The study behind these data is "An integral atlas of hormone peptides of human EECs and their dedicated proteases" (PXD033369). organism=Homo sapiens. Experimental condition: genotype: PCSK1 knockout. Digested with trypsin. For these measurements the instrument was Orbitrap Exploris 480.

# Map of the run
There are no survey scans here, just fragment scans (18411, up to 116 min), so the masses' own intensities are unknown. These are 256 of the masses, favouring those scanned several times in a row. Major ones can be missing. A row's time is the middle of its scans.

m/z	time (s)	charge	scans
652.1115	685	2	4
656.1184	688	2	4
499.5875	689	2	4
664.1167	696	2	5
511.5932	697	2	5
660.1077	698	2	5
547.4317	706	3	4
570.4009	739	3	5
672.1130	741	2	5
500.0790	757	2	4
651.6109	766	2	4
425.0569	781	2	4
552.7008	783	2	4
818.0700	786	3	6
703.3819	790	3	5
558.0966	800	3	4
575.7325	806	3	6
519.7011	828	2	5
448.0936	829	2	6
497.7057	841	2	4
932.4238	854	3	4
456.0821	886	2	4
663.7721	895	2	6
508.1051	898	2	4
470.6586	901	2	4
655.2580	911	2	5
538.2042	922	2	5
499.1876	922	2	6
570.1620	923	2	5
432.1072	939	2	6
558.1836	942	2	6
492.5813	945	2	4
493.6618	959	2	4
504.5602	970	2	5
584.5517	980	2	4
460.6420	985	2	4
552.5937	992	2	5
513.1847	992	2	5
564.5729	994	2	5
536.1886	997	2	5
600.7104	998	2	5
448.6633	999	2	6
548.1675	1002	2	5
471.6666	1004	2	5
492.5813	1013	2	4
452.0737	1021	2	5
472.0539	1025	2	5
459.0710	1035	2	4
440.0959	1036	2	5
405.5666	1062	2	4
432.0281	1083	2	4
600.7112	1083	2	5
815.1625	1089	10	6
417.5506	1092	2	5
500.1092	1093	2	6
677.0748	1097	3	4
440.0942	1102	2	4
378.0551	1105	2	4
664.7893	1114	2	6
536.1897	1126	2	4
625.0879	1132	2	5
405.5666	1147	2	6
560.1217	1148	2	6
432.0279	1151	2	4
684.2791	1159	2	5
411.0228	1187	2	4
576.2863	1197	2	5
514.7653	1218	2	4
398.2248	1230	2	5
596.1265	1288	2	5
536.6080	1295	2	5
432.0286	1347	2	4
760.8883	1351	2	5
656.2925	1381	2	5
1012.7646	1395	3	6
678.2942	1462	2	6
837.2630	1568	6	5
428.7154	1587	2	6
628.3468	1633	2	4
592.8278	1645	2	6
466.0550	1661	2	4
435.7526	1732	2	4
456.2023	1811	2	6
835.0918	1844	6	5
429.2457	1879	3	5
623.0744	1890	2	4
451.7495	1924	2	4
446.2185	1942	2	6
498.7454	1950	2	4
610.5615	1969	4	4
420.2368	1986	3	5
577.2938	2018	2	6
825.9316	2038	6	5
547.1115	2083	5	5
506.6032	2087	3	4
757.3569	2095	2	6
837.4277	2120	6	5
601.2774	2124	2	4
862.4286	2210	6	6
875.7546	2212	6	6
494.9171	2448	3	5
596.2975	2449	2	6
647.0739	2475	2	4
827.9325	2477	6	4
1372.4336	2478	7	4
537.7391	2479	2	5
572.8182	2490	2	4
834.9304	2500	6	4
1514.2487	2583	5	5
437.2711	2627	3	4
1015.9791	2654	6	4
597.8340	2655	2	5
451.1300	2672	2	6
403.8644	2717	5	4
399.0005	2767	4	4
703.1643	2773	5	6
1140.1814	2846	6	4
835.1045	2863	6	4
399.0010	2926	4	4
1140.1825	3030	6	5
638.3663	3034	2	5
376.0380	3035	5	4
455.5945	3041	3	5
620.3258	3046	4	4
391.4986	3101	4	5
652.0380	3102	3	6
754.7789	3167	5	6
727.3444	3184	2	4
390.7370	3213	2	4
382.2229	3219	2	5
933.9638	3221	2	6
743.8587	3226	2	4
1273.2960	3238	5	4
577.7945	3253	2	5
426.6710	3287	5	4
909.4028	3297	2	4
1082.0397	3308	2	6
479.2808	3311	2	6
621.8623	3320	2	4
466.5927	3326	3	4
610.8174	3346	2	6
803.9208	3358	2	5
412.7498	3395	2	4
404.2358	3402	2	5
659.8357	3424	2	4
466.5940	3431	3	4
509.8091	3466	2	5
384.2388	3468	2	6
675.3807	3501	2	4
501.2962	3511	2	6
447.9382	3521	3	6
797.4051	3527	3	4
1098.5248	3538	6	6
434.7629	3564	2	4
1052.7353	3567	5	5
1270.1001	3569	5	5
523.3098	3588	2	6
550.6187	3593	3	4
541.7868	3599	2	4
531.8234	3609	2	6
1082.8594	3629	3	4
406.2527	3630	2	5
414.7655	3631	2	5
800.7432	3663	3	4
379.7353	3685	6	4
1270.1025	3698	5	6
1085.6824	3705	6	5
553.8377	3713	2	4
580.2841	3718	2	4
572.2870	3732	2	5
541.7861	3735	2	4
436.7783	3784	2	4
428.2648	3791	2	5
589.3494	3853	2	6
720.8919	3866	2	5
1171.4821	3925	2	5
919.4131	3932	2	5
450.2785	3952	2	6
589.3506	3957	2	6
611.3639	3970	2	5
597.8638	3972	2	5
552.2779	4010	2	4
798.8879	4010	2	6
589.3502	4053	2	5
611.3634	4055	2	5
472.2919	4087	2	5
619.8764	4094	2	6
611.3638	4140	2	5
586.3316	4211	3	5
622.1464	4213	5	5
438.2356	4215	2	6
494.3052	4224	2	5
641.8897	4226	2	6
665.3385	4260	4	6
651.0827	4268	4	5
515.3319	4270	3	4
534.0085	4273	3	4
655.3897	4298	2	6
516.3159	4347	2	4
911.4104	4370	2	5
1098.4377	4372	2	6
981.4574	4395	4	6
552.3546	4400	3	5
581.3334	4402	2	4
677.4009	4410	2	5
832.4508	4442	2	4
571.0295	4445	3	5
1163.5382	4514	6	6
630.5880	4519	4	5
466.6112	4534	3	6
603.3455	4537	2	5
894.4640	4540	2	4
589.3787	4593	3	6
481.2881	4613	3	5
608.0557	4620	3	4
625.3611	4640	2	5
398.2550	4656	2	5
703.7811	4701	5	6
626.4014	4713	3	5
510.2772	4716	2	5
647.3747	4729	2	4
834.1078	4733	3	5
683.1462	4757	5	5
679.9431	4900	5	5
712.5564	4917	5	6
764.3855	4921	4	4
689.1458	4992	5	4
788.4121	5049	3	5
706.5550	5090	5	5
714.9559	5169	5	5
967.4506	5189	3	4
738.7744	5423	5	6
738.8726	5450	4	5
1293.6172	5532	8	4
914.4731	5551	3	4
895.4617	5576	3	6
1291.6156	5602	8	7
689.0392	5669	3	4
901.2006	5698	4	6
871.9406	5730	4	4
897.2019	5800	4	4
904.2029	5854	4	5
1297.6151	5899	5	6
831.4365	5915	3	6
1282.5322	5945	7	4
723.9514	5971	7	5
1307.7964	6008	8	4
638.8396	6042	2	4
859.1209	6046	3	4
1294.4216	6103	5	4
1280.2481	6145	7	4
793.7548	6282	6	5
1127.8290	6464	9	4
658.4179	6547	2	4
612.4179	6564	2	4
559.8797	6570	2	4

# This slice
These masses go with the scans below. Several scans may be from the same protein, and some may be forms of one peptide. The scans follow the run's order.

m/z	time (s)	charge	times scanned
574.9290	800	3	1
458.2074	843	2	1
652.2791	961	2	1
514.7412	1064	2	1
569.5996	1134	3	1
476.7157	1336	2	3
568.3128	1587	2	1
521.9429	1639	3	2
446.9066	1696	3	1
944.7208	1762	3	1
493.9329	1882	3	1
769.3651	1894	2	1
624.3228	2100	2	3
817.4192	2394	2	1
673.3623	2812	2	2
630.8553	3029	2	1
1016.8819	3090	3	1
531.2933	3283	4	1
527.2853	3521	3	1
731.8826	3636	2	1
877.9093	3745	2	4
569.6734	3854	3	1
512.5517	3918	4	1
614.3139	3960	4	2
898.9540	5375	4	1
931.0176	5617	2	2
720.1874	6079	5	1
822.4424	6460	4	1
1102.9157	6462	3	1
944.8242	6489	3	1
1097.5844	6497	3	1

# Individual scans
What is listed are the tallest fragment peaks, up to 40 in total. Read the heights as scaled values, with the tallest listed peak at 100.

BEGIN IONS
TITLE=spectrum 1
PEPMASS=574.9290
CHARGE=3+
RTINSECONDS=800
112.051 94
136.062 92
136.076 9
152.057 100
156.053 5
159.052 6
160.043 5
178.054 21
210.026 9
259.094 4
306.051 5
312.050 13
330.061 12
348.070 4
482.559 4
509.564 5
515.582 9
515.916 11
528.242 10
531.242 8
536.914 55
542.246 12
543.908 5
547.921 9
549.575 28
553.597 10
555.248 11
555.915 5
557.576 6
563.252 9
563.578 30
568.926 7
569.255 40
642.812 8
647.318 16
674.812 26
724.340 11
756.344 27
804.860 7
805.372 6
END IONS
Interpreted peaks: 647.318: y5 | 674.812: y11(2+) | 756.344: y12(2+) +Y | 804.860: y13(2+) +P | 536.914: y13(3+) | 642.812: y11-64(2+) | 724.340: y12-64(2+) | 553.597: parent-64(3+) | 568.926: parent-18(3+) | 569.255: parent-17(3+) | 136.076: imm Y
Likeliest peptide: NPYSRHSSM(+15.99)PRPDY, moderate, 75%
From: Mucin-13 (MUC13, Q9H3R2), if the peptide is right

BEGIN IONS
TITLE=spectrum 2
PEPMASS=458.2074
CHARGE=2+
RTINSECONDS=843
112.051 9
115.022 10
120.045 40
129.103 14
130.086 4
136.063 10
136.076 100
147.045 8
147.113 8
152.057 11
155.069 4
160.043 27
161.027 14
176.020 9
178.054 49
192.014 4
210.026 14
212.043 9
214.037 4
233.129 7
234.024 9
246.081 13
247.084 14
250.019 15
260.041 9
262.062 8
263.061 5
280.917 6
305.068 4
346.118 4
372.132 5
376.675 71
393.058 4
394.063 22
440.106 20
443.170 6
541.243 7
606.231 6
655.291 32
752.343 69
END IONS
Interpreted peaks: 147.113: y1 +K | 541.243: y4 +C(+57.02)AY | 655.291: y5 +N | 752.343: y6 +P | 376.675: y6(2+) | 606.231: b5 | 129.103: y1-18 | 130.086: y1-17 | 233.129: a2 | 346.118: NC(+57.02)A internal | 372.132: PNC(+57.02) internal | 443.170: PNC(+57.02)A internal | 136.076: imm Y
Likeliest peptide: YPNC(+57.02)AYK, very strong, 99%
From: Ribonuclease pancreatic (RNASE1, P61823, Bos taurus), a common contaminant

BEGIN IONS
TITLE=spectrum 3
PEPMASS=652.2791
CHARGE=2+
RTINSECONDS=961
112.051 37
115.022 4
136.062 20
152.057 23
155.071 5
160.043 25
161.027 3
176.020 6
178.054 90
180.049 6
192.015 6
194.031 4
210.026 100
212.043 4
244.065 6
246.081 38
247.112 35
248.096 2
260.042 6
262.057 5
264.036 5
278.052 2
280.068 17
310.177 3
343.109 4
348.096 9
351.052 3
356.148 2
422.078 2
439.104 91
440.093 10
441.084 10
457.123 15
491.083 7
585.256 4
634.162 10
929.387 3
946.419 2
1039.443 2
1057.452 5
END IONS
Interpreted peaks: 247.112: y2 +PM | 356.148: b3 +PEE | 585.256: b5 +TQ | 929.387: b8 +TQD | 1057.452: b9 +Q | 1039.443: b9-18
Likeliest peptide: PEETQTQDQPM, moderate, 70%
From: Heat shock protein HSP 90-alpha (HSP90AA1, P07900) (or a close relative), if the peptide is right

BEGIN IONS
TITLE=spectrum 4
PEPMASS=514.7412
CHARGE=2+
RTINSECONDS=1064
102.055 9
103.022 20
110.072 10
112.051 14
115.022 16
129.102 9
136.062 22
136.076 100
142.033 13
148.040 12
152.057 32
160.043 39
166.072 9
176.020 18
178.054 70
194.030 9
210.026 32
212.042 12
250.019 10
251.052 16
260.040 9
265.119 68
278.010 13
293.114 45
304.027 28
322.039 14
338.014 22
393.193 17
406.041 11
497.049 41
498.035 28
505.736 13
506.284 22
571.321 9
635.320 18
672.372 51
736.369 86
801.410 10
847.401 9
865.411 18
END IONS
Interpreted peaks: 393.193: y3 +AM(+15.99)R | 635.320: y5 +EL | 736.369: y6 +T | 865.411: y7 +E | 293.114: b2 +YE | 571.321: y5-64 | 672.372: y6-64 | 801.410: y7-64 | 847.401: y7-18 | 265.119: a2 | 505.736: parent-18(2+) | 102.055: imm E | 136.076: imm Y
Likeliest peptide: YETELAM(+15.99)R, very strong, 99%
From: Keratin, type I cytoskeletal 18 (KRT18, P05783) (or a close relative)

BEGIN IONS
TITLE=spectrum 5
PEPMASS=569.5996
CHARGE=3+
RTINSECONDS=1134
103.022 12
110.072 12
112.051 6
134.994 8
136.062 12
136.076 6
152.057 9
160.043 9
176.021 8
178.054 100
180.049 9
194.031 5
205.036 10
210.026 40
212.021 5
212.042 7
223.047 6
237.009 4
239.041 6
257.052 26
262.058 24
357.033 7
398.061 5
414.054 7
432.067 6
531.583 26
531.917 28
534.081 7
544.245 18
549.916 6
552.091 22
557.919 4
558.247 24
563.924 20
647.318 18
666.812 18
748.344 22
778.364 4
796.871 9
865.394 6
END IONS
Interpreted peaks: 647.318: y5 | 778.364: y6 +M | 865.394: y7 +S | 666.812: y11(2+) | 748.344: y12(2+) +Y | 796.871: y13(2+) +P | 531.583: y13(3+) | 563.924: parent-17(3+) | 110.072: imm H | 136.076: imm Y | 531.917: y13(3+) iso1
Likeliest peptide: NPYSRHSSMPRPDY, strong, 90%
From: Mucin-13 (MUC13, Q9H3R2)

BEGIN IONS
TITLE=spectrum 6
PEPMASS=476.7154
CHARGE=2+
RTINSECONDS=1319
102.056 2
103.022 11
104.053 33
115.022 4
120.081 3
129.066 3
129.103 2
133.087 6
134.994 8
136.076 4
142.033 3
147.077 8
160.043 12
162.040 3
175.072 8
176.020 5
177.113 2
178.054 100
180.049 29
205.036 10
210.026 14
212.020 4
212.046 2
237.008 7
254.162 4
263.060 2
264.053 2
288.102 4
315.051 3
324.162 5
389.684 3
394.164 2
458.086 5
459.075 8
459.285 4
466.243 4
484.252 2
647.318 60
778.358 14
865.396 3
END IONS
Compared with scan 5, this peptide measures about 754.36 Da lighter. Shared peaks include scan 5's y5, y6 and y7.
Interpreted peaks: 394.164: y3 +PDY | 647.318: y5 +PR | 324.162: y5(2+) | 778.358: y6 +M | 389.684: y6(2+) | 865.396: y7 +S | 175.072: b2 +SS | 288.102: b3-18 | 147.077: a2 | 466.243: PRPD internal | 104.053: imm M | 136.076: imm Y
Likeliest peptide: SSMPRPDY, strong, 95%
From: Mucin-13 (MUC13, Q9H3R2)

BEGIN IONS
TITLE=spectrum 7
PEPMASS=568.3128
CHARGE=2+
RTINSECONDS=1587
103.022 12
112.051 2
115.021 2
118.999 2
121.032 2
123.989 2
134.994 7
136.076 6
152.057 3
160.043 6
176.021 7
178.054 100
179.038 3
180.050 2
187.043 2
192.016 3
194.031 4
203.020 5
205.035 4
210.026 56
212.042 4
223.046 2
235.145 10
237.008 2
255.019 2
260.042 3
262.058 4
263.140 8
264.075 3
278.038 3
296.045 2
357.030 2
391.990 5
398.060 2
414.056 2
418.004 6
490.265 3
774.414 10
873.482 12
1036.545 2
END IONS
Interpreted peaks: 490.265: y6 | 774.414: y9 +GNL | 873.482: y10 +V | 1036.545: y11 +Y | 263.140: b2 +VY | 235.145: a2 | 136.076: imm Y
Likeliest peptide: VYVGNLGTGAGK, strong, 90%
From: Serine/arginine-rich splicing factor 7 (SRSF7, Q16629)

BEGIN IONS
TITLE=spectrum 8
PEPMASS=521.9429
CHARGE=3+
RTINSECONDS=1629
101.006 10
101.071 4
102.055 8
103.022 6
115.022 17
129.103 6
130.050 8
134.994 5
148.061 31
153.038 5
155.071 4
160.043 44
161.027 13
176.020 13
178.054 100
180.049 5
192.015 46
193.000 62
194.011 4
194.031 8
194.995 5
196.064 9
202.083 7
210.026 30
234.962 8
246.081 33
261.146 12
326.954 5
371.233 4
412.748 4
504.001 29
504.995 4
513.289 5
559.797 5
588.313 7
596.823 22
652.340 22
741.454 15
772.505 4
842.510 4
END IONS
Interpreted peaks: 148.061: y1 +E | 261.146: y2 +L | 772.505: b7 | 559.797: b10(2+) +ADC(+57.02) | 588.313: b11(2+) +G | 652.340: b12(2+) +Q | 130.050: y1-18 | 101.071: imm Q | 102.055: imm E
Likeliest peptide: TSKKITIADC(+57.02)GQLE, strong, 90%
From: Peptidyl-prolyl cis-trans isomerase A (PPIA, P62937)

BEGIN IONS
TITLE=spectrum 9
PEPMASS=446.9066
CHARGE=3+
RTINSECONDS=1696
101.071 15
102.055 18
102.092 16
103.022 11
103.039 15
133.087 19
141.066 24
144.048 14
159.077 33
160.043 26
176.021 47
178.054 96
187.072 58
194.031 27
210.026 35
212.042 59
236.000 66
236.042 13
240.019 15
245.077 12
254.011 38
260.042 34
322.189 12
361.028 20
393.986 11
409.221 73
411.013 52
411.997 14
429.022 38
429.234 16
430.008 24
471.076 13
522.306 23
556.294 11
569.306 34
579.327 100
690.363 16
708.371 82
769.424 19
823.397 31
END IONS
Interpreted peaks: 569.306: y5 | 769.424: y7 +SI | 556.294: y11(2+) | 101.071: a2
Likeliest peptide: GAVDGGLSIPHSTK, weak, 60%
From: Large ribosomal subunit protein uL18 (RPL5, P46777), if the peptide is right
Probably mixed in: ADEGISFR [z=2] - 187.072: b2 | 322.189: y2 | 409.221: y3 | 522.306: y4 | 579.327: y5 | 708.371: y6 | 823.397: y7

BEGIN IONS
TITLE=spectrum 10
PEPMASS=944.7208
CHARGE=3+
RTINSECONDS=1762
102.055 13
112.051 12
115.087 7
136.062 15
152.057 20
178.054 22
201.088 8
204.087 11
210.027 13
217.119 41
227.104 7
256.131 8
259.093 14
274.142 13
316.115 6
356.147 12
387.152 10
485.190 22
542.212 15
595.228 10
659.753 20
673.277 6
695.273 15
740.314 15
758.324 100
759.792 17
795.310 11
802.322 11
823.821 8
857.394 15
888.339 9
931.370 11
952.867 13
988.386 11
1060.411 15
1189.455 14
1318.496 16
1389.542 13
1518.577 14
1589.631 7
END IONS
Interpreted peaks: 217.119: y2 +PT | 274.142: y3 +G | 758.324: y7 | 857.394: y8 +V | 673.277: b5 | 802.322: b6 +E | 931.370: b7 +E | 1060.411: b8 +E | 1189.455: b9 +E | 595.228: b9(2+) | 1318.496: b10 +E | 659.753: b10(2+) | 1389.542: b11 +A | 695.273: b11(2+) | 1518.577: b12 +E | 759.792: b12(2+) | 1589.631: b13 +A | 795.310: b13(2+) | 823.821: b14(2+) +G | 888.339: b15(2+) +E | 952.867: b16(2+) +E | 988.386: b17(2+) +A | 102.055: y1-18 | 256.131: y3-18 | 740.314: y7-18 | 201.088: EA internal | 227.104: PE internal | 259.093: EE internal | 316.115: GEE internal | 356.147: PEE internal | 387.152: EAGE internal | 485.190: PEEE internal | 542.212: PEEEG internal
Likeliest peptide: REEEEEEEEEAEAGEEAVPEEEGPT, very strong, 99%
From: Chromogranin-A (CHGA, P10645)

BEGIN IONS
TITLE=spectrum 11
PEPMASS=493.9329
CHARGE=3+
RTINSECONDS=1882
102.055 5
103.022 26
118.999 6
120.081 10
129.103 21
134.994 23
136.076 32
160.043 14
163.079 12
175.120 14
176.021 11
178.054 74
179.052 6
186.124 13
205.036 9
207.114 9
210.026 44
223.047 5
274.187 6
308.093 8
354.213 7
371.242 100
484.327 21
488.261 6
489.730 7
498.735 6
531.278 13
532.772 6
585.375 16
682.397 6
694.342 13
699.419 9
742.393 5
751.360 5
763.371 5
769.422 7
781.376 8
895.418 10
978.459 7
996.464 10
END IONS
Interpreted peaks: 175.120: y1 +R | 274.187: y2 +V | 371.242: y3 +P | 186.124: y3(2+) | 484.327: y4 +L | 585.375: y5 +T | 699.419: y6 +N | 531.278: b5 | 694.342: b6 +Y | 781.376: b7 +S | 895.418: b8 +N | 996.464: b9 +T | 498.735: b9(2+) | 354.213: y3-17 | 682.397: y6-17 | 769.422: y7-17 | 763.371: b7-18 | 978.459: b9-18 | 489.730: b9-18(2+) | 488.261: parent-17(3+) | 136.076: imm Y
Likeliest peptide: KLSDSYSNTLPVR, very strong, 99%
From: BAR/IMD domain-containing adapter protein 2 (BAIAP2, Q9UQB8)

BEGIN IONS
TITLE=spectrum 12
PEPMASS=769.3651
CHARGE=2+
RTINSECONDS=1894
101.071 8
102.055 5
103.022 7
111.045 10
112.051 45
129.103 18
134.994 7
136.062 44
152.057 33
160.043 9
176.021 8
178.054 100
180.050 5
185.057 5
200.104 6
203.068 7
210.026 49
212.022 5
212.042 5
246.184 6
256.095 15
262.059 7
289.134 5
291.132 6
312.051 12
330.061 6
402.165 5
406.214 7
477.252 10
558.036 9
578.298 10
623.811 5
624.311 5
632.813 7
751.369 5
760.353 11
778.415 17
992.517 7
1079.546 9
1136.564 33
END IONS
Interpreted peaks: 246.184: y2 +KV | 406.214: y3 +C(+57.02) | 477.252: y4 +A | 578.298: y5 +T | 778.415: y7 +SL | 992.517: y9 +DV | 1079.546: y10 +S | 1136.564: y11 +G | 632.813: y12(2+) +Q | 203.068: b2 +DS | 402.165: b4 +AQ | 623.811: y12-18(2+) | 624.311: y12-17(2+) | 185.057: b2-18 | 256.095: b3-18 | 760.353: parent-18(2+) | 101.071: imm Q
Likeliest peptide: DSAQGSDVSLTAC(+57.02)KV, very strong, 99%
From: HLA class I histocompatibility antigen, A alpha chain (HLA-A, P04439)

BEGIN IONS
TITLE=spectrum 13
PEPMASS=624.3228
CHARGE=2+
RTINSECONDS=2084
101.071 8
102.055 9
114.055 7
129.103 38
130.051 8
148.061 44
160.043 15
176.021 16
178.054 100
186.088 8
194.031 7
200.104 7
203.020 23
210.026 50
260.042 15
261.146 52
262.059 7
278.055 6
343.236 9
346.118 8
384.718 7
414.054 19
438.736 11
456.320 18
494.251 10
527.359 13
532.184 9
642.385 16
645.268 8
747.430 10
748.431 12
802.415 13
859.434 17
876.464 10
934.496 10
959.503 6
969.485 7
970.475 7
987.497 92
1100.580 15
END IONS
Relative to scan 8, the neutral mass is about 316.18 Da lighter. The peaks in common include scan 8's y1 and y2. Shifted by that mass, divided by the ion's charge: scan 8's b7 to 456.320 (b4 here), b12(2+) to 494.251 (b9(2+) here).
Interpreted peaks: 148.061: y1 +E | 261.146: y2 +L | 343.236: b3 +KIT | 456.320: b4 +I | 527.359: b5 +A | 642.385: b6 +D | 802.415: b7 +C(+57.02) | 859.434: b8 +G | 987.497: b9 +Q | 494.251: b9(2+) | 1100.580: b10 +L | 130.051: y1-18 | 969.485: b9-18 | 970.475: b9-17 | 959.503: a9 | 186.088: GQ internal | 346.118: C(+57.02)GQ internal | 101.071: imm Q | 102.055: imm E
Likeliest peptide: KITIADC(+57.02)GQLE, very strong, 99%
From: Peptidyl-prolyl cis-trans isomerase A (PPIA, P62937)

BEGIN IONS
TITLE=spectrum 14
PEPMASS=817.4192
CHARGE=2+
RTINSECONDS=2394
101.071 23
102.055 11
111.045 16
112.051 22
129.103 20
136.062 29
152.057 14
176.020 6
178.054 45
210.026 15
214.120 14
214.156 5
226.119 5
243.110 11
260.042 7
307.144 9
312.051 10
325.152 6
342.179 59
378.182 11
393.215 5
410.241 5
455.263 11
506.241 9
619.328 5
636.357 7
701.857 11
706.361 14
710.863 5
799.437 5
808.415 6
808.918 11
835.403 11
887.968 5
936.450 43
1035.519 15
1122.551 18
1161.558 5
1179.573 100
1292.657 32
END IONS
Interpreted peaks: 307.144: y2 +C(+57.02)K | 378.182: y3 +A | 506.241: y4 +Q | 619.328: y5 +L | 706.361: y6 +S | 835.403: y7 +E | 936.450: y8 +T | 1035.519: y9 +V | 1122.551: y10 +S | 1179.573: y11 +G | 1292.657: y12 +I | 710.863: y13(2+) +Q | 214.120: b2 +VN | 342.179: b3 +Q | 455.263: b4 +I | 799.437: b8 | 129.103: y1-18 | 1161.558: y11-18 | 701.857: y13-18(2+) | 325.152: b3-17 | 808.415: parent-18(2+) | 243.110: NQ internal | 101.071: imm Q | 102.055: imm E | 808.918: parent-18(2+) iso1
Likeliest peptide: VNQIGSVTESLQAC(+57.02)K, strong, 95%
From: Alpha-enolase (ENO1, P06733) (or a close relative)

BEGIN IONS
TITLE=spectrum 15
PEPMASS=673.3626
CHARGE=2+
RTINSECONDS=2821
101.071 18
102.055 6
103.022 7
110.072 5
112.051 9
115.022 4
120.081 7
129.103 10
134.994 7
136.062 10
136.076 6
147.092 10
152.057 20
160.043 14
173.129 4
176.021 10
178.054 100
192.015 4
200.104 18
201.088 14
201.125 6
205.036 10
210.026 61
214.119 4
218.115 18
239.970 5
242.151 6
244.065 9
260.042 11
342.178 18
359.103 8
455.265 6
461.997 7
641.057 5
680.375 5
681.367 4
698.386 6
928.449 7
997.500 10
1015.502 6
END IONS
Relative to scan 14, the neutral mass is about 288.11 Da lighter. Shared peaks include scan 14's b2, b3 and b4.
Interpreted peaks: 218.115: y2 +QA | 214.119: b2 +VN | 342.178: b3 +Q | 455.265: b4 +I | 698.386: b7 +GSV | 1015.502: b10 +TES | 200.104: y2-18 | 201.088: y2-17 | 680.375: b7-18 | 997.500: b10-18 | 101.071: imm Q | 102.055: imm E
Likeliest peptide: VNQIGSVTESLQA, very strong, 99%
From: Alpha-enolase (ENO1, P06733) (or a close relative)

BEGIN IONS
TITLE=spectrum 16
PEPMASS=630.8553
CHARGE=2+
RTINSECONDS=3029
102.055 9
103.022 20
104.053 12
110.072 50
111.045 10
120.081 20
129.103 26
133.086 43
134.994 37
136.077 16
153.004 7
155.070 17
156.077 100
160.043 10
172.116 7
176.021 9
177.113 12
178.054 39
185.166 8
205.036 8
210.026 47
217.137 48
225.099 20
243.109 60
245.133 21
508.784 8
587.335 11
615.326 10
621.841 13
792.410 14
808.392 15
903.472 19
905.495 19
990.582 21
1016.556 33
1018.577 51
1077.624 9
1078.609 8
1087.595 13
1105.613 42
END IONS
Interpreted peaks: 156.077: y1 +H | 243.109: y2 +S | 903.472: y7 | 1016.556: y8 +I | 508.784: y8(2+) | 245.133: b2 +MI | 792.410: b6 | 905.495: b7 +L | 1018.577: b8 +I | 1105.613: b9 +S | 225.099: y2-18 | 1087.595: b9-18 | 217.137: a2 | 990.582: a8 | 1077.624: a9 | 621.841: parent-18(2+) | 104.053: imm M | 110.072: imm H | 136.077: imm Y
Likeliest peptide: MIIYRDLISH, very strong, 99%
From: Translationally-controlled tumor protein (TPT1, P13693)

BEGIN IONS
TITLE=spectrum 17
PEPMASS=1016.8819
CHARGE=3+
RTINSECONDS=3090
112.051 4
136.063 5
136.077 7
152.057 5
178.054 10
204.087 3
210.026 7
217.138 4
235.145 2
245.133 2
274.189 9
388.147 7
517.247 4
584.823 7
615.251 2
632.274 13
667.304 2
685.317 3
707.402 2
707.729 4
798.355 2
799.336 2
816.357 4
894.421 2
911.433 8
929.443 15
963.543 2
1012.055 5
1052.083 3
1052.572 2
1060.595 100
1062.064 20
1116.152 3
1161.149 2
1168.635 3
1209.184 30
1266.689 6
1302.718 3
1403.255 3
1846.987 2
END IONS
Interpreted peaks: 274.189: y2 +VR | 1168.635: y11 | 584.823: y11(2+) | 963.543: y19(2+) | 1012.055: y20(2+) +P | 1060.595: y21(2+) +P | 1209.184: y24(2+) +PSI | 1266.689: y25(2+) +D | 245.133: b2 +MI | 517.247: b5 +SNA | 632.274: b6 +D | 816.357: b8 +PS | 929.443: b9 +I | 1052.083: y21-17(2+) | 615.251: b6-17 | 798.355: b8-18 | 799.336: b8-17 | 911.433: b9-18 | 217.138: a2 | 388.147: SNAD internal
Likeliest peptide: MISNADPSIPPPPRAPAPAPPGTVTQVDVR, strong, 90%
From: Epidermal growth factor receptor kinase substrate 8 (EPS8, Q12929)

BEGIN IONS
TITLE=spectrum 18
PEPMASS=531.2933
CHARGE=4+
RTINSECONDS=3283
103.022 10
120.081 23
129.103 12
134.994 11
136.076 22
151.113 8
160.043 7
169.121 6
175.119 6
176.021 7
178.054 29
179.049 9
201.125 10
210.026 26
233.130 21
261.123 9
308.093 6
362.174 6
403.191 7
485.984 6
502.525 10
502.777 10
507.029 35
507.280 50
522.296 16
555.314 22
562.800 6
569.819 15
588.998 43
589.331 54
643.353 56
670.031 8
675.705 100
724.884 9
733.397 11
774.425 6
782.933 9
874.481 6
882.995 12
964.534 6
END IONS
Interpreted peaks: 175.119: y1 +R | 733.397: y12(2+) | 782.933: y13(2+) +V | 522.296: y13(3+) | 555.314: y14(3+) +V | 882.995: y15(2+) +T | 588.998: y15(3+) | 964.534: y16(2+) +Y | 643.353: y16(3+) | 675.705: y17(3+) +P | 507.029: y17(4+) | 569.819: y10-17(2+) | 724.884: y12-17(2+) | 774.425: y13-17(2+) | 874.481: y15-17(2+) | 201.125: TV internal | 233.130: PY-28 internal | 261.123: PY internal | 362.174: PYT internal | 120.081: imm F | 136.076: imm Y | 507.280: y17(4+) iso1 | 589.331: y15(3+) iso1
Likeliest peptide: PPYTVVYFPVRGRC(+57.02)AALR, strong, 90%
From: Glutathione S-transferase P (GSTP1, P09211)

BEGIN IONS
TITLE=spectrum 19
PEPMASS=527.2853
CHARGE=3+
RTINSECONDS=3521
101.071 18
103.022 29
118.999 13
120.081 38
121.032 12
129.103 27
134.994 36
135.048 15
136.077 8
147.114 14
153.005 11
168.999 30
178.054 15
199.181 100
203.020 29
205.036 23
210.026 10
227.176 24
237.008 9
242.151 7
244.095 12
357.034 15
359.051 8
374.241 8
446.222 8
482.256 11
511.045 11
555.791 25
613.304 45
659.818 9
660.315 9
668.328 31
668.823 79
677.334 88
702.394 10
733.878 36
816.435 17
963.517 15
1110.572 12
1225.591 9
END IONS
Interpreted peaks: 147.114: y1 +K | 374.241: y3 +LN | 702.394: y6 +GRD | 816.435: y7 +N | 482.256: y8(2+) +F | 1110.572: y9 +F | 555.791: y9(2+) | 1225.591: y10 +D | 613.304: y10(2+) | 677.334: y11(2+) +Q | 733.878: y12(2+) +L | 227.176: b2 +LL | 129.103: y1-18 | 668.328: y11-18(2+) | 668.823: y11-17(2+) | 199.181: a2 | 242.151: LQ internal | 244.095: QD internal | 101.071: imm Q | 120.081: imm F
Likeliest peptide: LLQDFFNGRDLNK, very strong, 99%
From: Heat shock 70 kDa protein 1A (HSPA1A, P0DMV8)

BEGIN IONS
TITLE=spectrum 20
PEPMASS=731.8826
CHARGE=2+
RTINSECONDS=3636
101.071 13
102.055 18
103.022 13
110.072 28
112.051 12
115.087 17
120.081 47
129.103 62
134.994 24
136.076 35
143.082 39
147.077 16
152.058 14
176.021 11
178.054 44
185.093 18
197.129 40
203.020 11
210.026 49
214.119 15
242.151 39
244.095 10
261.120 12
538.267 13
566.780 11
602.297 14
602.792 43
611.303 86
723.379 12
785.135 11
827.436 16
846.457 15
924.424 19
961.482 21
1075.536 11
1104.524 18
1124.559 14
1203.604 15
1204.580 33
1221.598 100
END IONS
Interpreted peaks: 147.077: y2 +GA | 261.120: y3 +N | 924.424: y8 | 1221.598: y11 +PSI | 611.303: y11(2+) | 143.082: b2 +AA | 242.151: b3 +V | 244.095: y3-17 | 1204.580: y11-17 | 602.297: y11-18(2+) | 602.792: y11-17(2+) | 115.087: a2 | 185.093: PS internal | 197.129: VP internal | 120.081: imm F
Likeliest peptide: AAVPSIKFC(+57.02)LDNGA, strong, 90%
From: Phosphoglycerate kinase 1 (PGK1, P00558)

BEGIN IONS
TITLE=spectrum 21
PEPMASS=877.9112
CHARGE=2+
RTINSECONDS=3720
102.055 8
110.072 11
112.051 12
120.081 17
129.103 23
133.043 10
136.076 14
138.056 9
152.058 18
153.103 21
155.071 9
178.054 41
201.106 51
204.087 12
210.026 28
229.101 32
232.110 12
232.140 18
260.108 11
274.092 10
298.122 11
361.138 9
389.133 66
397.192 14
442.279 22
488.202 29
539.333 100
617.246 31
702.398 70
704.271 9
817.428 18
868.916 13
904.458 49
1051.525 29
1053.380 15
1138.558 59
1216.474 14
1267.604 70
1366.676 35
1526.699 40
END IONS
Interpreted peaks: 232.140: y2 +GR | 442.279: y4 +PL | 539.333: y5 +P | 702.398: y6 +Y | 817.428: y7 +D | 904.458: y8 +S | 1051.525: y9 +F | 1138.558: y10 +S | 1267.604: y11 +E | 1366.676: y12 +V | 1526.699: y13 +C(+57.02) | 229.101: b2 +PM | 389.133: b3 +C(+57.02) | 488.202: b4 +V | 617.246: b5 +E | 704.271: b6 +S | 1216.474: b10 | 201.106: a2 | 361.138: a3 | 232.110: C(+57.02)V-28 internal | 260.108: C(+57.02)V internal | 102.055: imm E | 120.081: imm F | 133.043: imm C(cam) | 136.076: imm Y
Likeliest peptide: PMC(+57.02)VESFSDYPPLGR, very strong, 99%
From: Elongation factor 1-alpha 1 (EEF1A1, P68104) (or a close relative)

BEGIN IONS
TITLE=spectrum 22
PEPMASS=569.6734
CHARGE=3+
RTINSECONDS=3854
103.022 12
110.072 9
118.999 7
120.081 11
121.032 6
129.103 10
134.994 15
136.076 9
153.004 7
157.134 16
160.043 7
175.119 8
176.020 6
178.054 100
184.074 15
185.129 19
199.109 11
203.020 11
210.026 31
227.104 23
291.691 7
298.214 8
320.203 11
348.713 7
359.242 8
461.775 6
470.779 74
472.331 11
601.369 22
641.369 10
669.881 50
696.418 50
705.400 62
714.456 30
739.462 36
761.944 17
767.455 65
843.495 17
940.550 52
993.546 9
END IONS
Interpreted peaks: 175.119: y1 +R | 359.242: y3 +AL | 472.331: y4 +L | 601.369: y5 +E | 714.456: y6 +I | 843.495: y7 +E | 940.550: y8 +P | 470.779: y8(2+) | 291.691: b6(2+) | 320.203: b7(2+) +G | 696.418: b8 +G | 348.713: b8(2+) | 767.455: b9 +A | 993.546: b11 +PE | 461.775: y8-18(2+) | 739.462: a9 | 157.134: AL-28 internal | 185.129: AL internal | 199.109: PE-28 internal | 227.104: PE internal | 298.214: ALI internal
Likeliest peptide: RALIAGGGAPEIELALR, very strong, 99%
From: T-complex protein 1 subunit delta (CCT4, P50991)

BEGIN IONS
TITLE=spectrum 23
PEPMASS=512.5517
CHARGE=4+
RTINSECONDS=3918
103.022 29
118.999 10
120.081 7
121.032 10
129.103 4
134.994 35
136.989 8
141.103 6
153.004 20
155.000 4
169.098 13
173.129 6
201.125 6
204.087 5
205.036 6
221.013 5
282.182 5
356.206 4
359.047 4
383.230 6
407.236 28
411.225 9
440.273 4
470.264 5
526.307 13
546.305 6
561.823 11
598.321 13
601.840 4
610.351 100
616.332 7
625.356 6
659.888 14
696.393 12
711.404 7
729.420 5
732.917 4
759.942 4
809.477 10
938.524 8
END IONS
Interpreted peaks: 440.273: y3 +HRK | 625.356: y5 +NA | 696.393: y6 +A | 809.477: y7 +I | 938.524: y8 +E | 526.307: y9(2+) +L | 561.823: y10(2+) +A | 610.351: y11(2+) +P | 407.236: y11(3+) | 659.888: y12(2+) +V | 759.942: y14(2+) +SI | 201.125: b2 +IS | 616.332: b6 | 729.420: b7 +I | 129.103: y1-18 | 601.840: y11-17(2+) | 383.230: b4-18 | 598.321: b6-18 | 711.404: b7-18 | 173.129: a2 | 141.103: PA-28 internal | 169.098: PA internal | 282.182: PAL internal | 411.225: PALE internal
Likeliest peptide: ISSIQSIVPALEIANAHRK, very strong, 99%
From: 60 kDa heat shock protein, mitochondrial (HSPD1, P10809)

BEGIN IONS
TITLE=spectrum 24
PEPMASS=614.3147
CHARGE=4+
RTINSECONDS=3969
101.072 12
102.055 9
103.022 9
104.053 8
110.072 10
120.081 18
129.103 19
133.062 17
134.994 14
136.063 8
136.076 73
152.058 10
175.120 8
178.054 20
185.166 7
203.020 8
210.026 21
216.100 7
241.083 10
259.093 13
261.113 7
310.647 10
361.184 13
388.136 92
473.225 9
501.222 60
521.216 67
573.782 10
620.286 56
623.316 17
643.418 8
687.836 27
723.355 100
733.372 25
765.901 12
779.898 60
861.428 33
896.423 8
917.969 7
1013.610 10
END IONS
Interpreted peaks: 175.120: y1 +R | 361.184: y3 +GE | 521.216: y4 +C(+57.02) | 261.113: y4(2+) | 620.286: y5 +V | 310.647: y5(2+) | 733.372: y6 +L | 896.423: y7 +Y | 573.782: b10(2+) | 623.316: b11(2+) +V | 687.836: b12(2+) +E | 723.355: b13(2+) +A | 779.898: b14(2+) +L | 861.428: b15(2+) +Y | 917.969: b16(2+) +L | 101.072: imm Q | 102.055: imm E | 110.072: imm H | 136.076: imm Y
Likeliest peptide: VNQHLC(+57.02)GSHLVEALYLVC(+57.02)GER, very strong, 98%
From: Insulin (INS, P01308) (or a close relative)

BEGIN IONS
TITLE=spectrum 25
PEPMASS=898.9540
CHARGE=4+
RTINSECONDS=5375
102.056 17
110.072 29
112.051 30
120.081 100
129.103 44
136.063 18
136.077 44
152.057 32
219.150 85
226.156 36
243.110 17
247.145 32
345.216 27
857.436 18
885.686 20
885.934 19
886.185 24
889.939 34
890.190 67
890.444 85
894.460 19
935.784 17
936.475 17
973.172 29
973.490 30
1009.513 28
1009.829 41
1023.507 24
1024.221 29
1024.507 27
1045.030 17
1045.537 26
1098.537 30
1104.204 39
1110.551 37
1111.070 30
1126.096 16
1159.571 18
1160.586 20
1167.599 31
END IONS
Interpreted peaks: 857.436: y7 | 1159.571: y10 +C(+57.02)AA | 1045.030: b18(2+) | 1110.551: b19(2+) +M | 129.103: y1-18 | 226.156: y2-18 | 102.056: imm E | 110.072: imm H | 136.077: imm Y | 1045.537: b18(2+) iso1
Likeliest peptide: VTNRDIIC(+57.02)QIAYARIEGDMIVC(+57.02)AAYAHELPK with an M+2 precursor, weak, 50%; or VTN(+0.98)RDIIC(+57.02)QIAYARIEGDMIVC(+57.02)AAYAHELPK with an M+1 precursor, very weak, 5%
From: Large ribosomal subunit protein uL18 (RPL5, P46777), if the peptide is right

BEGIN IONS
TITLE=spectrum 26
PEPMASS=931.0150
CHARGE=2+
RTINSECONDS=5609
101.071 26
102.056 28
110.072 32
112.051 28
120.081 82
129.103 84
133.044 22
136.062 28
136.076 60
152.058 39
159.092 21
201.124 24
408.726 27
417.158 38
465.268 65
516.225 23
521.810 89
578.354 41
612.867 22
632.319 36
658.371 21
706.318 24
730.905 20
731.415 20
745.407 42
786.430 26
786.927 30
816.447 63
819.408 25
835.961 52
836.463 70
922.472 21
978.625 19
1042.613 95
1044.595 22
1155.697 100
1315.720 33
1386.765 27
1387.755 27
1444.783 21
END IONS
Interpreted peaks: 706.318: y7 | 819.408: y8 +L | 632.319: b6 | 745.407: b7 +L | 816.447: b8 +A | 465.268: b9(2+) +L | 1042.613: b10 +L | 521.810: b10(2+) | 1155.697: b11 +L | 578.354: b11(2+) | 1315.720: b12 +C(+57.02) | 658.371: b12(2+) | 1386.765: b13 +A | 786.430: b15(2+) +GQ | 835.961: b16(2+) +V | 516.225: b5-17 | 201.124: VT internal | 417.158: C(+57.02)AGQ internal | 101.071: imm Q | 133.044: imm C(cam) | 786.927: b15(2+) iso1 | 836.463: b16(2+) iso1
Likeliest peptide: M(+15.99)RSAAVLALLLC(+57.02)AGQVTA, very strong, 99%
From: Chromogranin-A (CHGA, P10645)

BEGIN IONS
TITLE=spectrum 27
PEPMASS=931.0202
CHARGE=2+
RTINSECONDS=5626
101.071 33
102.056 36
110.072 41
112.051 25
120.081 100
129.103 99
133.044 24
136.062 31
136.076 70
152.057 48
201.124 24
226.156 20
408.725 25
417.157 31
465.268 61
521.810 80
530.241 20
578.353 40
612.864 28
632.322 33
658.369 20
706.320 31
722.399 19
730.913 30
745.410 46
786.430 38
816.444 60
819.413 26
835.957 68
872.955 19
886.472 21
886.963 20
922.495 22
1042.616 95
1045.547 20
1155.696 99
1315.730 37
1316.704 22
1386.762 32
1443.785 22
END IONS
The same precursor as scan 26 and at about the same time. The peaks in common include scan 26's b11(2+), b12, b12(2+), b13, b15(2+), b16(2+), y7 and y8.
Interpreted peaks: 706.320: y7 | 819.413: y8 +L | 632.322: b6 | 745.410: b7 +L | 816.444: b8 +A | 465.268: b9(2+) +L | 1042.616: b10 +L | 521.810: b10(2+) | 1155.696: b11 +L | 578.353: b11(2+) | 1315.730: b12 +C(+57.02) | 658.369: b12(2+) | 1386.762: b13 +A | 1443.785: b14 +G | 722.399: b14(2+) | 786.430: b15(2+) +Q | 835.957: b16(2+) +V | 922.495: parent-17(2+) | 201.124: VT internal | 417.157: C(+57.02)AGQ internal | 101.071: imm Q | 133.044: imm C(cam)
Likeliest peptide: M(+15.99)RSAAVLALLLC(+57.02)AGQVTA, very strong, 99%
From: Chromogranin-A (CHGA, P10645)

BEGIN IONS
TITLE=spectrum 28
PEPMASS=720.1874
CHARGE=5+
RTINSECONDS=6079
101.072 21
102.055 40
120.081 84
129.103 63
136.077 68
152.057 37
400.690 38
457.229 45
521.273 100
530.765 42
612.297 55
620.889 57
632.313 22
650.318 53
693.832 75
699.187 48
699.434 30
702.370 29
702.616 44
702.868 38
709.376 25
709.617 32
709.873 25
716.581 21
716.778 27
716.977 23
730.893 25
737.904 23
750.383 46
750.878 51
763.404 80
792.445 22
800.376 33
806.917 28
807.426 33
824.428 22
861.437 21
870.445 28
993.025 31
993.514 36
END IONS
Interpreted peaks: 521.273: y4 | 650.318: y5 +E | 763.404: y6 +L | 792.445: y13(2+) | 993.025: y18(2+) | 800.376: b6 | 400.690: b6(2+) | 457.229: b7(2+) +I | 530.765: b8(2+) +F | 612.297: b9(2+) +Y | 693.832: b10(2+) +Y | 750.383: b11(2+) +L | 806.917: b12(2+) +L | 129.103: y1-18 | 632.313: y5-18 | 102.055: a1 | 716.581: parent-18(5+) | 716.778: parent-17(5+) | 120.081: imm F | 136.077: imm Y | 716.977: parent-17(5+) iso1 | 750.878: b11(2+) iso1 | 807.426: b12(2+) iso1
Likeliest peptide: EERTFHIFYYLLSGAGEHLKTDLLLEPYNK, strong, 90%
From: Myosin-9 (MYH9, P35579)

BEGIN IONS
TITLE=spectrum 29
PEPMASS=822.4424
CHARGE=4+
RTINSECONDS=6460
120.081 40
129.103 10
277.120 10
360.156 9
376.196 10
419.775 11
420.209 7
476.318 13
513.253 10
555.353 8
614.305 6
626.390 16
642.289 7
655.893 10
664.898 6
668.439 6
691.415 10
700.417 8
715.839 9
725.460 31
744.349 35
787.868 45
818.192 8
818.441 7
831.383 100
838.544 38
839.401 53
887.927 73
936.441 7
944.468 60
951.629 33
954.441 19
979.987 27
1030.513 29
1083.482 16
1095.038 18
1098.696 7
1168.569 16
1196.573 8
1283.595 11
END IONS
Interpreted peaks: 376.196: y3 +SNR | 513.253: y4 +H | 614.305: y5 +T | 420.209: y7(2+) +PQ | 954.441: y8 +D | 1083.482: y9 +E | 1196.573: y10 +L | 1283.595: y11 +S | 715.839: y12(2+) +F | 744.349: y13(2+) +G | 787.868: y14(2+) +S | 831.383: y15(2+) +S | 887.927: y16(2+) +L | 944.468: y17(2+) +L | 979.987: y18(2+) +A | 1030.513: y19(2+) +T | 1095.038: y20(2+) +E | 1168.569: y21(2+) +F | 626.390: b6 | 725.460: b7 +V | 838.544: b8 +L | 419.775: b8(2+) | 951.629: b9 +L | 476.318: b9(2+) | 1098.696: b10 +F | 664.898: b12(2+) +ET | 700.417: b13(2+) +A | 936.441: y8-18 | 655.893: b12-18(2+) | 691.415: b13-18(2+) | 818.192: parent-17(4+) | 277.120: FE internal | 120.081: imm F | 818.441: parent-17(4+) iso1
Likeliest peptide: AVKDLVVLLFETALLSSGFSLEDPQTHSNR, very strong, 99%
From: Heat shock protein HSP 90-beta (HSP90AB1, P08238)

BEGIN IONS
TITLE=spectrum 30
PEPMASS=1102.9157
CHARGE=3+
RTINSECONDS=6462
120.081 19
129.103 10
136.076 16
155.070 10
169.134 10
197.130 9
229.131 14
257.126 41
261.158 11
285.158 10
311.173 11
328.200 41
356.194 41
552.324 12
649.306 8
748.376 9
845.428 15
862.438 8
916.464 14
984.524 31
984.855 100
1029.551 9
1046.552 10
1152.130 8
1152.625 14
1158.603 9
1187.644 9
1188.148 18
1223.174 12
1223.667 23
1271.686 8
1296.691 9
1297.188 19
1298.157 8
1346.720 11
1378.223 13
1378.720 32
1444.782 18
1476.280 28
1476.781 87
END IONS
Interpreted peaks: 261.158: y2 +NK | 845.428: y8 | 916.464: y9 +A | 1029.551: y10 +L | 1158.603: y11 +E | 1271.686: y12 +L | 1152.130: y21(2+) | 1187.644: y22(2+) +A | 1223.174: y23(2+) +A | 1296.691: y24(2+) +M(+15.99) | 1378.223: y25(2+) +Y | 1476.280: y27(2+) +PV | 285.158: b4 | 356.194: b5 +A | 552.324: b7 +PV | 862.438: b9 +YM(+15.99) | 129.103: a2 | 328.200: a5 | 257.126: NAA internal | 649.306: PVYM(+15.99)AA internal | 136.076: imm Y | 1152.625: y21(2+) iso1 | 1188.148: y22(2+) iso1 | 1223.667: y23(2+) iso1 | 1297.188: y24(2+) iso1 | 1378.720: y25(2+) iso1 | 1476.781: y27(2+) iso1
Likeliest peptide: VGAGAPVYM(+15.99)AAVLEYLTAEILELAGNAARDNK, strong, 90%
From: Histone H2A type 2-A (H2AC18, Q6FI13) (or a close relative)

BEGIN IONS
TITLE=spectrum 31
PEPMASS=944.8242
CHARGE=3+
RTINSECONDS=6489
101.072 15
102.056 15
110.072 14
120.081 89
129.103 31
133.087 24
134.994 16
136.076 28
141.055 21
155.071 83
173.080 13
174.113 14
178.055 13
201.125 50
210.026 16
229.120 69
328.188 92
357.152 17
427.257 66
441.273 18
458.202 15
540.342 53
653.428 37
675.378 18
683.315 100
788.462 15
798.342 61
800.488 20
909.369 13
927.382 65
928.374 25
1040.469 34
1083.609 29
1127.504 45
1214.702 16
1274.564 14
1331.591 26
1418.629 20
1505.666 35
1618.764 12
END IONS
Interpreted peaks: 357.152: y3 +HSN | 458.202: y4 +T | 683.315: y6 +PQ | 798.342: y7 +D | 927.382: y8 +E | 1040.469: y9 +L | 1127.504: y10 +S | 1274.564: y11 +F | 1331.591: y12 +G | 1418.629: y13 +S | 1505.666: y14 +S | 229.120: b2 +DL | 328.188: b3 +V | 427.257: b4 +V | 540.342: b5 +L | 653.428: b6 +L | 800.488: b7 +F | 1214.702: b11 | 909.369: y8-18 | 1083.609: b10-18 | 201.125: a2 | 101.072: imm Q | 102.056: imm E | 110.072: imm H | 120.081: imm F
Likeliest peptide: DLVVLLFETALLSSGFSLEDPQTHSN, very strong, 99%
From: Heat shock protein HSP 90-beta (HSP90AB1, P08238) (or a close relative)

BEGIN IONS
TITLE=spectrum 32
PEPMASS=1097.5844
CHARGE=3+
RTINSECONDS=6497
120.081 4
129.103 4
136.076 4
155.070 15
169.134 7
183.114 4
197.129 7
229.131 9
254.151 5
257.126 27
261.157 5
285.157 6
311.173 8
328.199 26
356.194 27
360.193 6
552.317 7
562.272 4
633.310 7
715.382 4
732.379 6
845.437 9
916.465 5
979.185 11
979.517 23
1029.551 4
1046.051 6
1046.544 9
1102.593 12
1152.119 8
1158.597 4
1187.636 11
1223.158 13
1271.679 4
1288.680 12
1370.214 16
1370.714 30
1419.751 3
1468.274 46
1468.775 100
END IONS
Relative to scan 30, the neutral mass is about 15.99 Da lighter. Shared peaks include scan 30's y8, y9, y10, y11, y12, y21(2+), y22(2+) and y23(2+). Shifted by that mass, divided by the ion's charge: scan 30's y24(2+) to 1288.680, y25(2+) to 1370.214, y27(2+) to 1468.274.
Interpreted peaks: 261.157: y2 +NK | 845.437: y8 | 916.465: y9 +A | 1029.551: y10 +L | 1158.597: y11 +E | 1271.679: y12 +L | 1046.051: y19(2+) | 1102.593: y20(2+) +L | 1152.119: y21(2+) +V | 1187.636: y22(2+) +A | 1223.158: y23(2+) +A | 1288.680: y24(2+) +M | 1370.214: y25(2+) +Y | 1419.751: y26(2+) +V | 1468.274: y27(2+) +P | 285.157: b4 | 356.194: b5 +A | 552.317: b7 +PV | 715.382: b8 +Y | 129.103: a2 | 328.199: a5 | 169.134: PV-28 internal | 197.129: PV internal | 257.126: NAA internal | 360.193: PVY internal | 562.272: PVYMA internal | 633.310: PVYMAA internal | 136.076: imm Y | 1046.544: y19(2+) iso1 | 1370.714: y25(2+) iso1 | 1468.775: y27(2+) iso1
Likeliest peptide: VGAGAPVYMAAVLEYLTAEILELAGNAARDNK, very strong, 99%
From: Histone H2A type 2-A (H2AC18, Q6FI13) (or a close relative)

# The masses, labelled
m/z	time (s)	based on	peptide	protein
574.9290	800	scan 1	NPYSRHSSM(+15.99)PRPDY (uncertain)	MUC13, if the peptide is right
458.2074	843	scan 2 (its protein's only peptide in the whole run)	YPNC(+57.02)AYK	RNASE1 of Bos taurus, a contaminant (rests on one peptide)
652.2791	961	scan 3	PEETQTQDQPM (uncertain)	HSP90AA1 (or a close relative), if the peptide is right
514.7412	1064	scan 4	YETELAM(+15.99)R	KRT18 (or a close relative)
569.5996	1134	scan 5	NPYSRHSSMPRPDY	MUC13
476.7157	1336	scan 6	SSMPRPDY	MUC13
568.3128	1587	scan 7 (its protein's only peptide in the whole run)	VYVGNLGTGAGK	SRSF7 (rests on one peptide)
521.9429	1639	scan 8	TSKKITIADC(+57.02)GQLE	PPIA
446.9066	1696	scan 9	GAVDGGLSIPHSTK (uncertain)	RPL5, if the peptide is right
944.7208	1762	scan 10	REEEEEEEEEAEAGEEAVPEEEGPT	CHGA
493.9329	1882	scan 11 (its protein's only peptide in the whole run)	KLSDSYSNTLPVR	BAIAP2 (rests on one peptide)
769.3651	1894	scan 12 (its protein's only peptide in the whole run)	DSAQGSDVSLTAC(+57.02)KV	HLA-A (rests on one peptide)
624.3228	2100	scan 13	KITIADC(+57.02)GQLE	PPIA
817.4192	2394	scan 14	VNQIGSVTESLQAC(+57.02)K	ENO1 (or a close relative)
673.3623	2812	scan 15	VNQIGSVTESLQA	ENO1 (or a close relative)
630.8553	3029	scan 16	MIIYRDLISH	TPT1
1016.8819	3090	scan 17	MISNADPSIPPPPRAPAPAPPGTVTQVDVR	EPS8
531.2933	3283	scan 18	PPYTVVYFPVRGRC(+57.02)AALR	GSTP1
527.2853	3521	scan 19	LLQDFFNGRDLNK	HSPA1A
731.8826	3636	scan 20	AAVPSIKFC(+57.02)LDNGA	PGK1
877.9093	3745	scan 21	PMC(+57.02)VESFSDYPPLGR	EEF1A1 (or a close relative)
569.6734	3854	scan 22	RALIAGGGAPEIELALR	CCT4
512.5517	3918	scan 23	ISSIQSIVPALEIANAHRK	HSPD1
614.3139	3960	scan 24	VNQHLC(+57.02)GSHLVEALYLVC(+57.02)GER	INS (or a close relative)
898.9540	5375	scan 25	VTNRDIIC(+57.02)QIAYARIEGDMIVC(+57.02)AAYAHELPK with an M+2 precursor (only a guess)	RPL5, if the peptide is right
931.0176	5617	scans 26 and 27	M(+15.99)RSAAVLALLLC(+57.02)AGQVTA	CHGA
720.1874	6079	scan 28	EERTFHIFYYLLSGAGEHLKTDLLLEPYNK	MYH9
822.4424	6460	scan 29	AVKDLVVLLFETALLSSGFSLEDPQTHSNR	HSP90AB1
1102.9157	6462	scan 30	VGAGAPVYM(+15.99)AAVLEYLTAEILELAGNAARDNK	H2AC18 (or a close relative)
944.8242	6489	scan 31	DLVVLLFETALLSSGFSLEDPQTHSN	HSP90AB1 (or a close relative)
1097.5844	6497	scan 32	VGAGAPVYMAAVLEYLTAEILELAGNAARDNK	H2AC18 (or a close relative)

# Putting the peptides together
- Scans 5 and 6: 2 peptides of Mucin-13 (MUC13, Q9H3R2). These scans cover residues 499-512 of its 512 residues. Scan 1 may belong here too.
- Scans 8 and 13: 2 peptides of Peptidyl-prolyl cis-trans isomerase A (PPIA, P62937). These scans cover residues 152-165 of its 165 residues.
- Scans 10, 26 and 27: 2 peptides of Chromogranin-A (CHGA, P10645). These scans cover residues 1-18 and 227-251 of its 457 residues.
- Scans 14 and 15: 2 peptides of Alpha-enolase (ENO1, P06733). These scans cover residues 344-358 of its 434 residues. Each could also come from a close relative.
- Scans 29 and 31: 2 peptides of Heat shock protein HSP 90-beta (HSP90AB1, P08238). These scans cover residues 650-679 of its 724 residues. 1 of the peptides could also come from a close relative.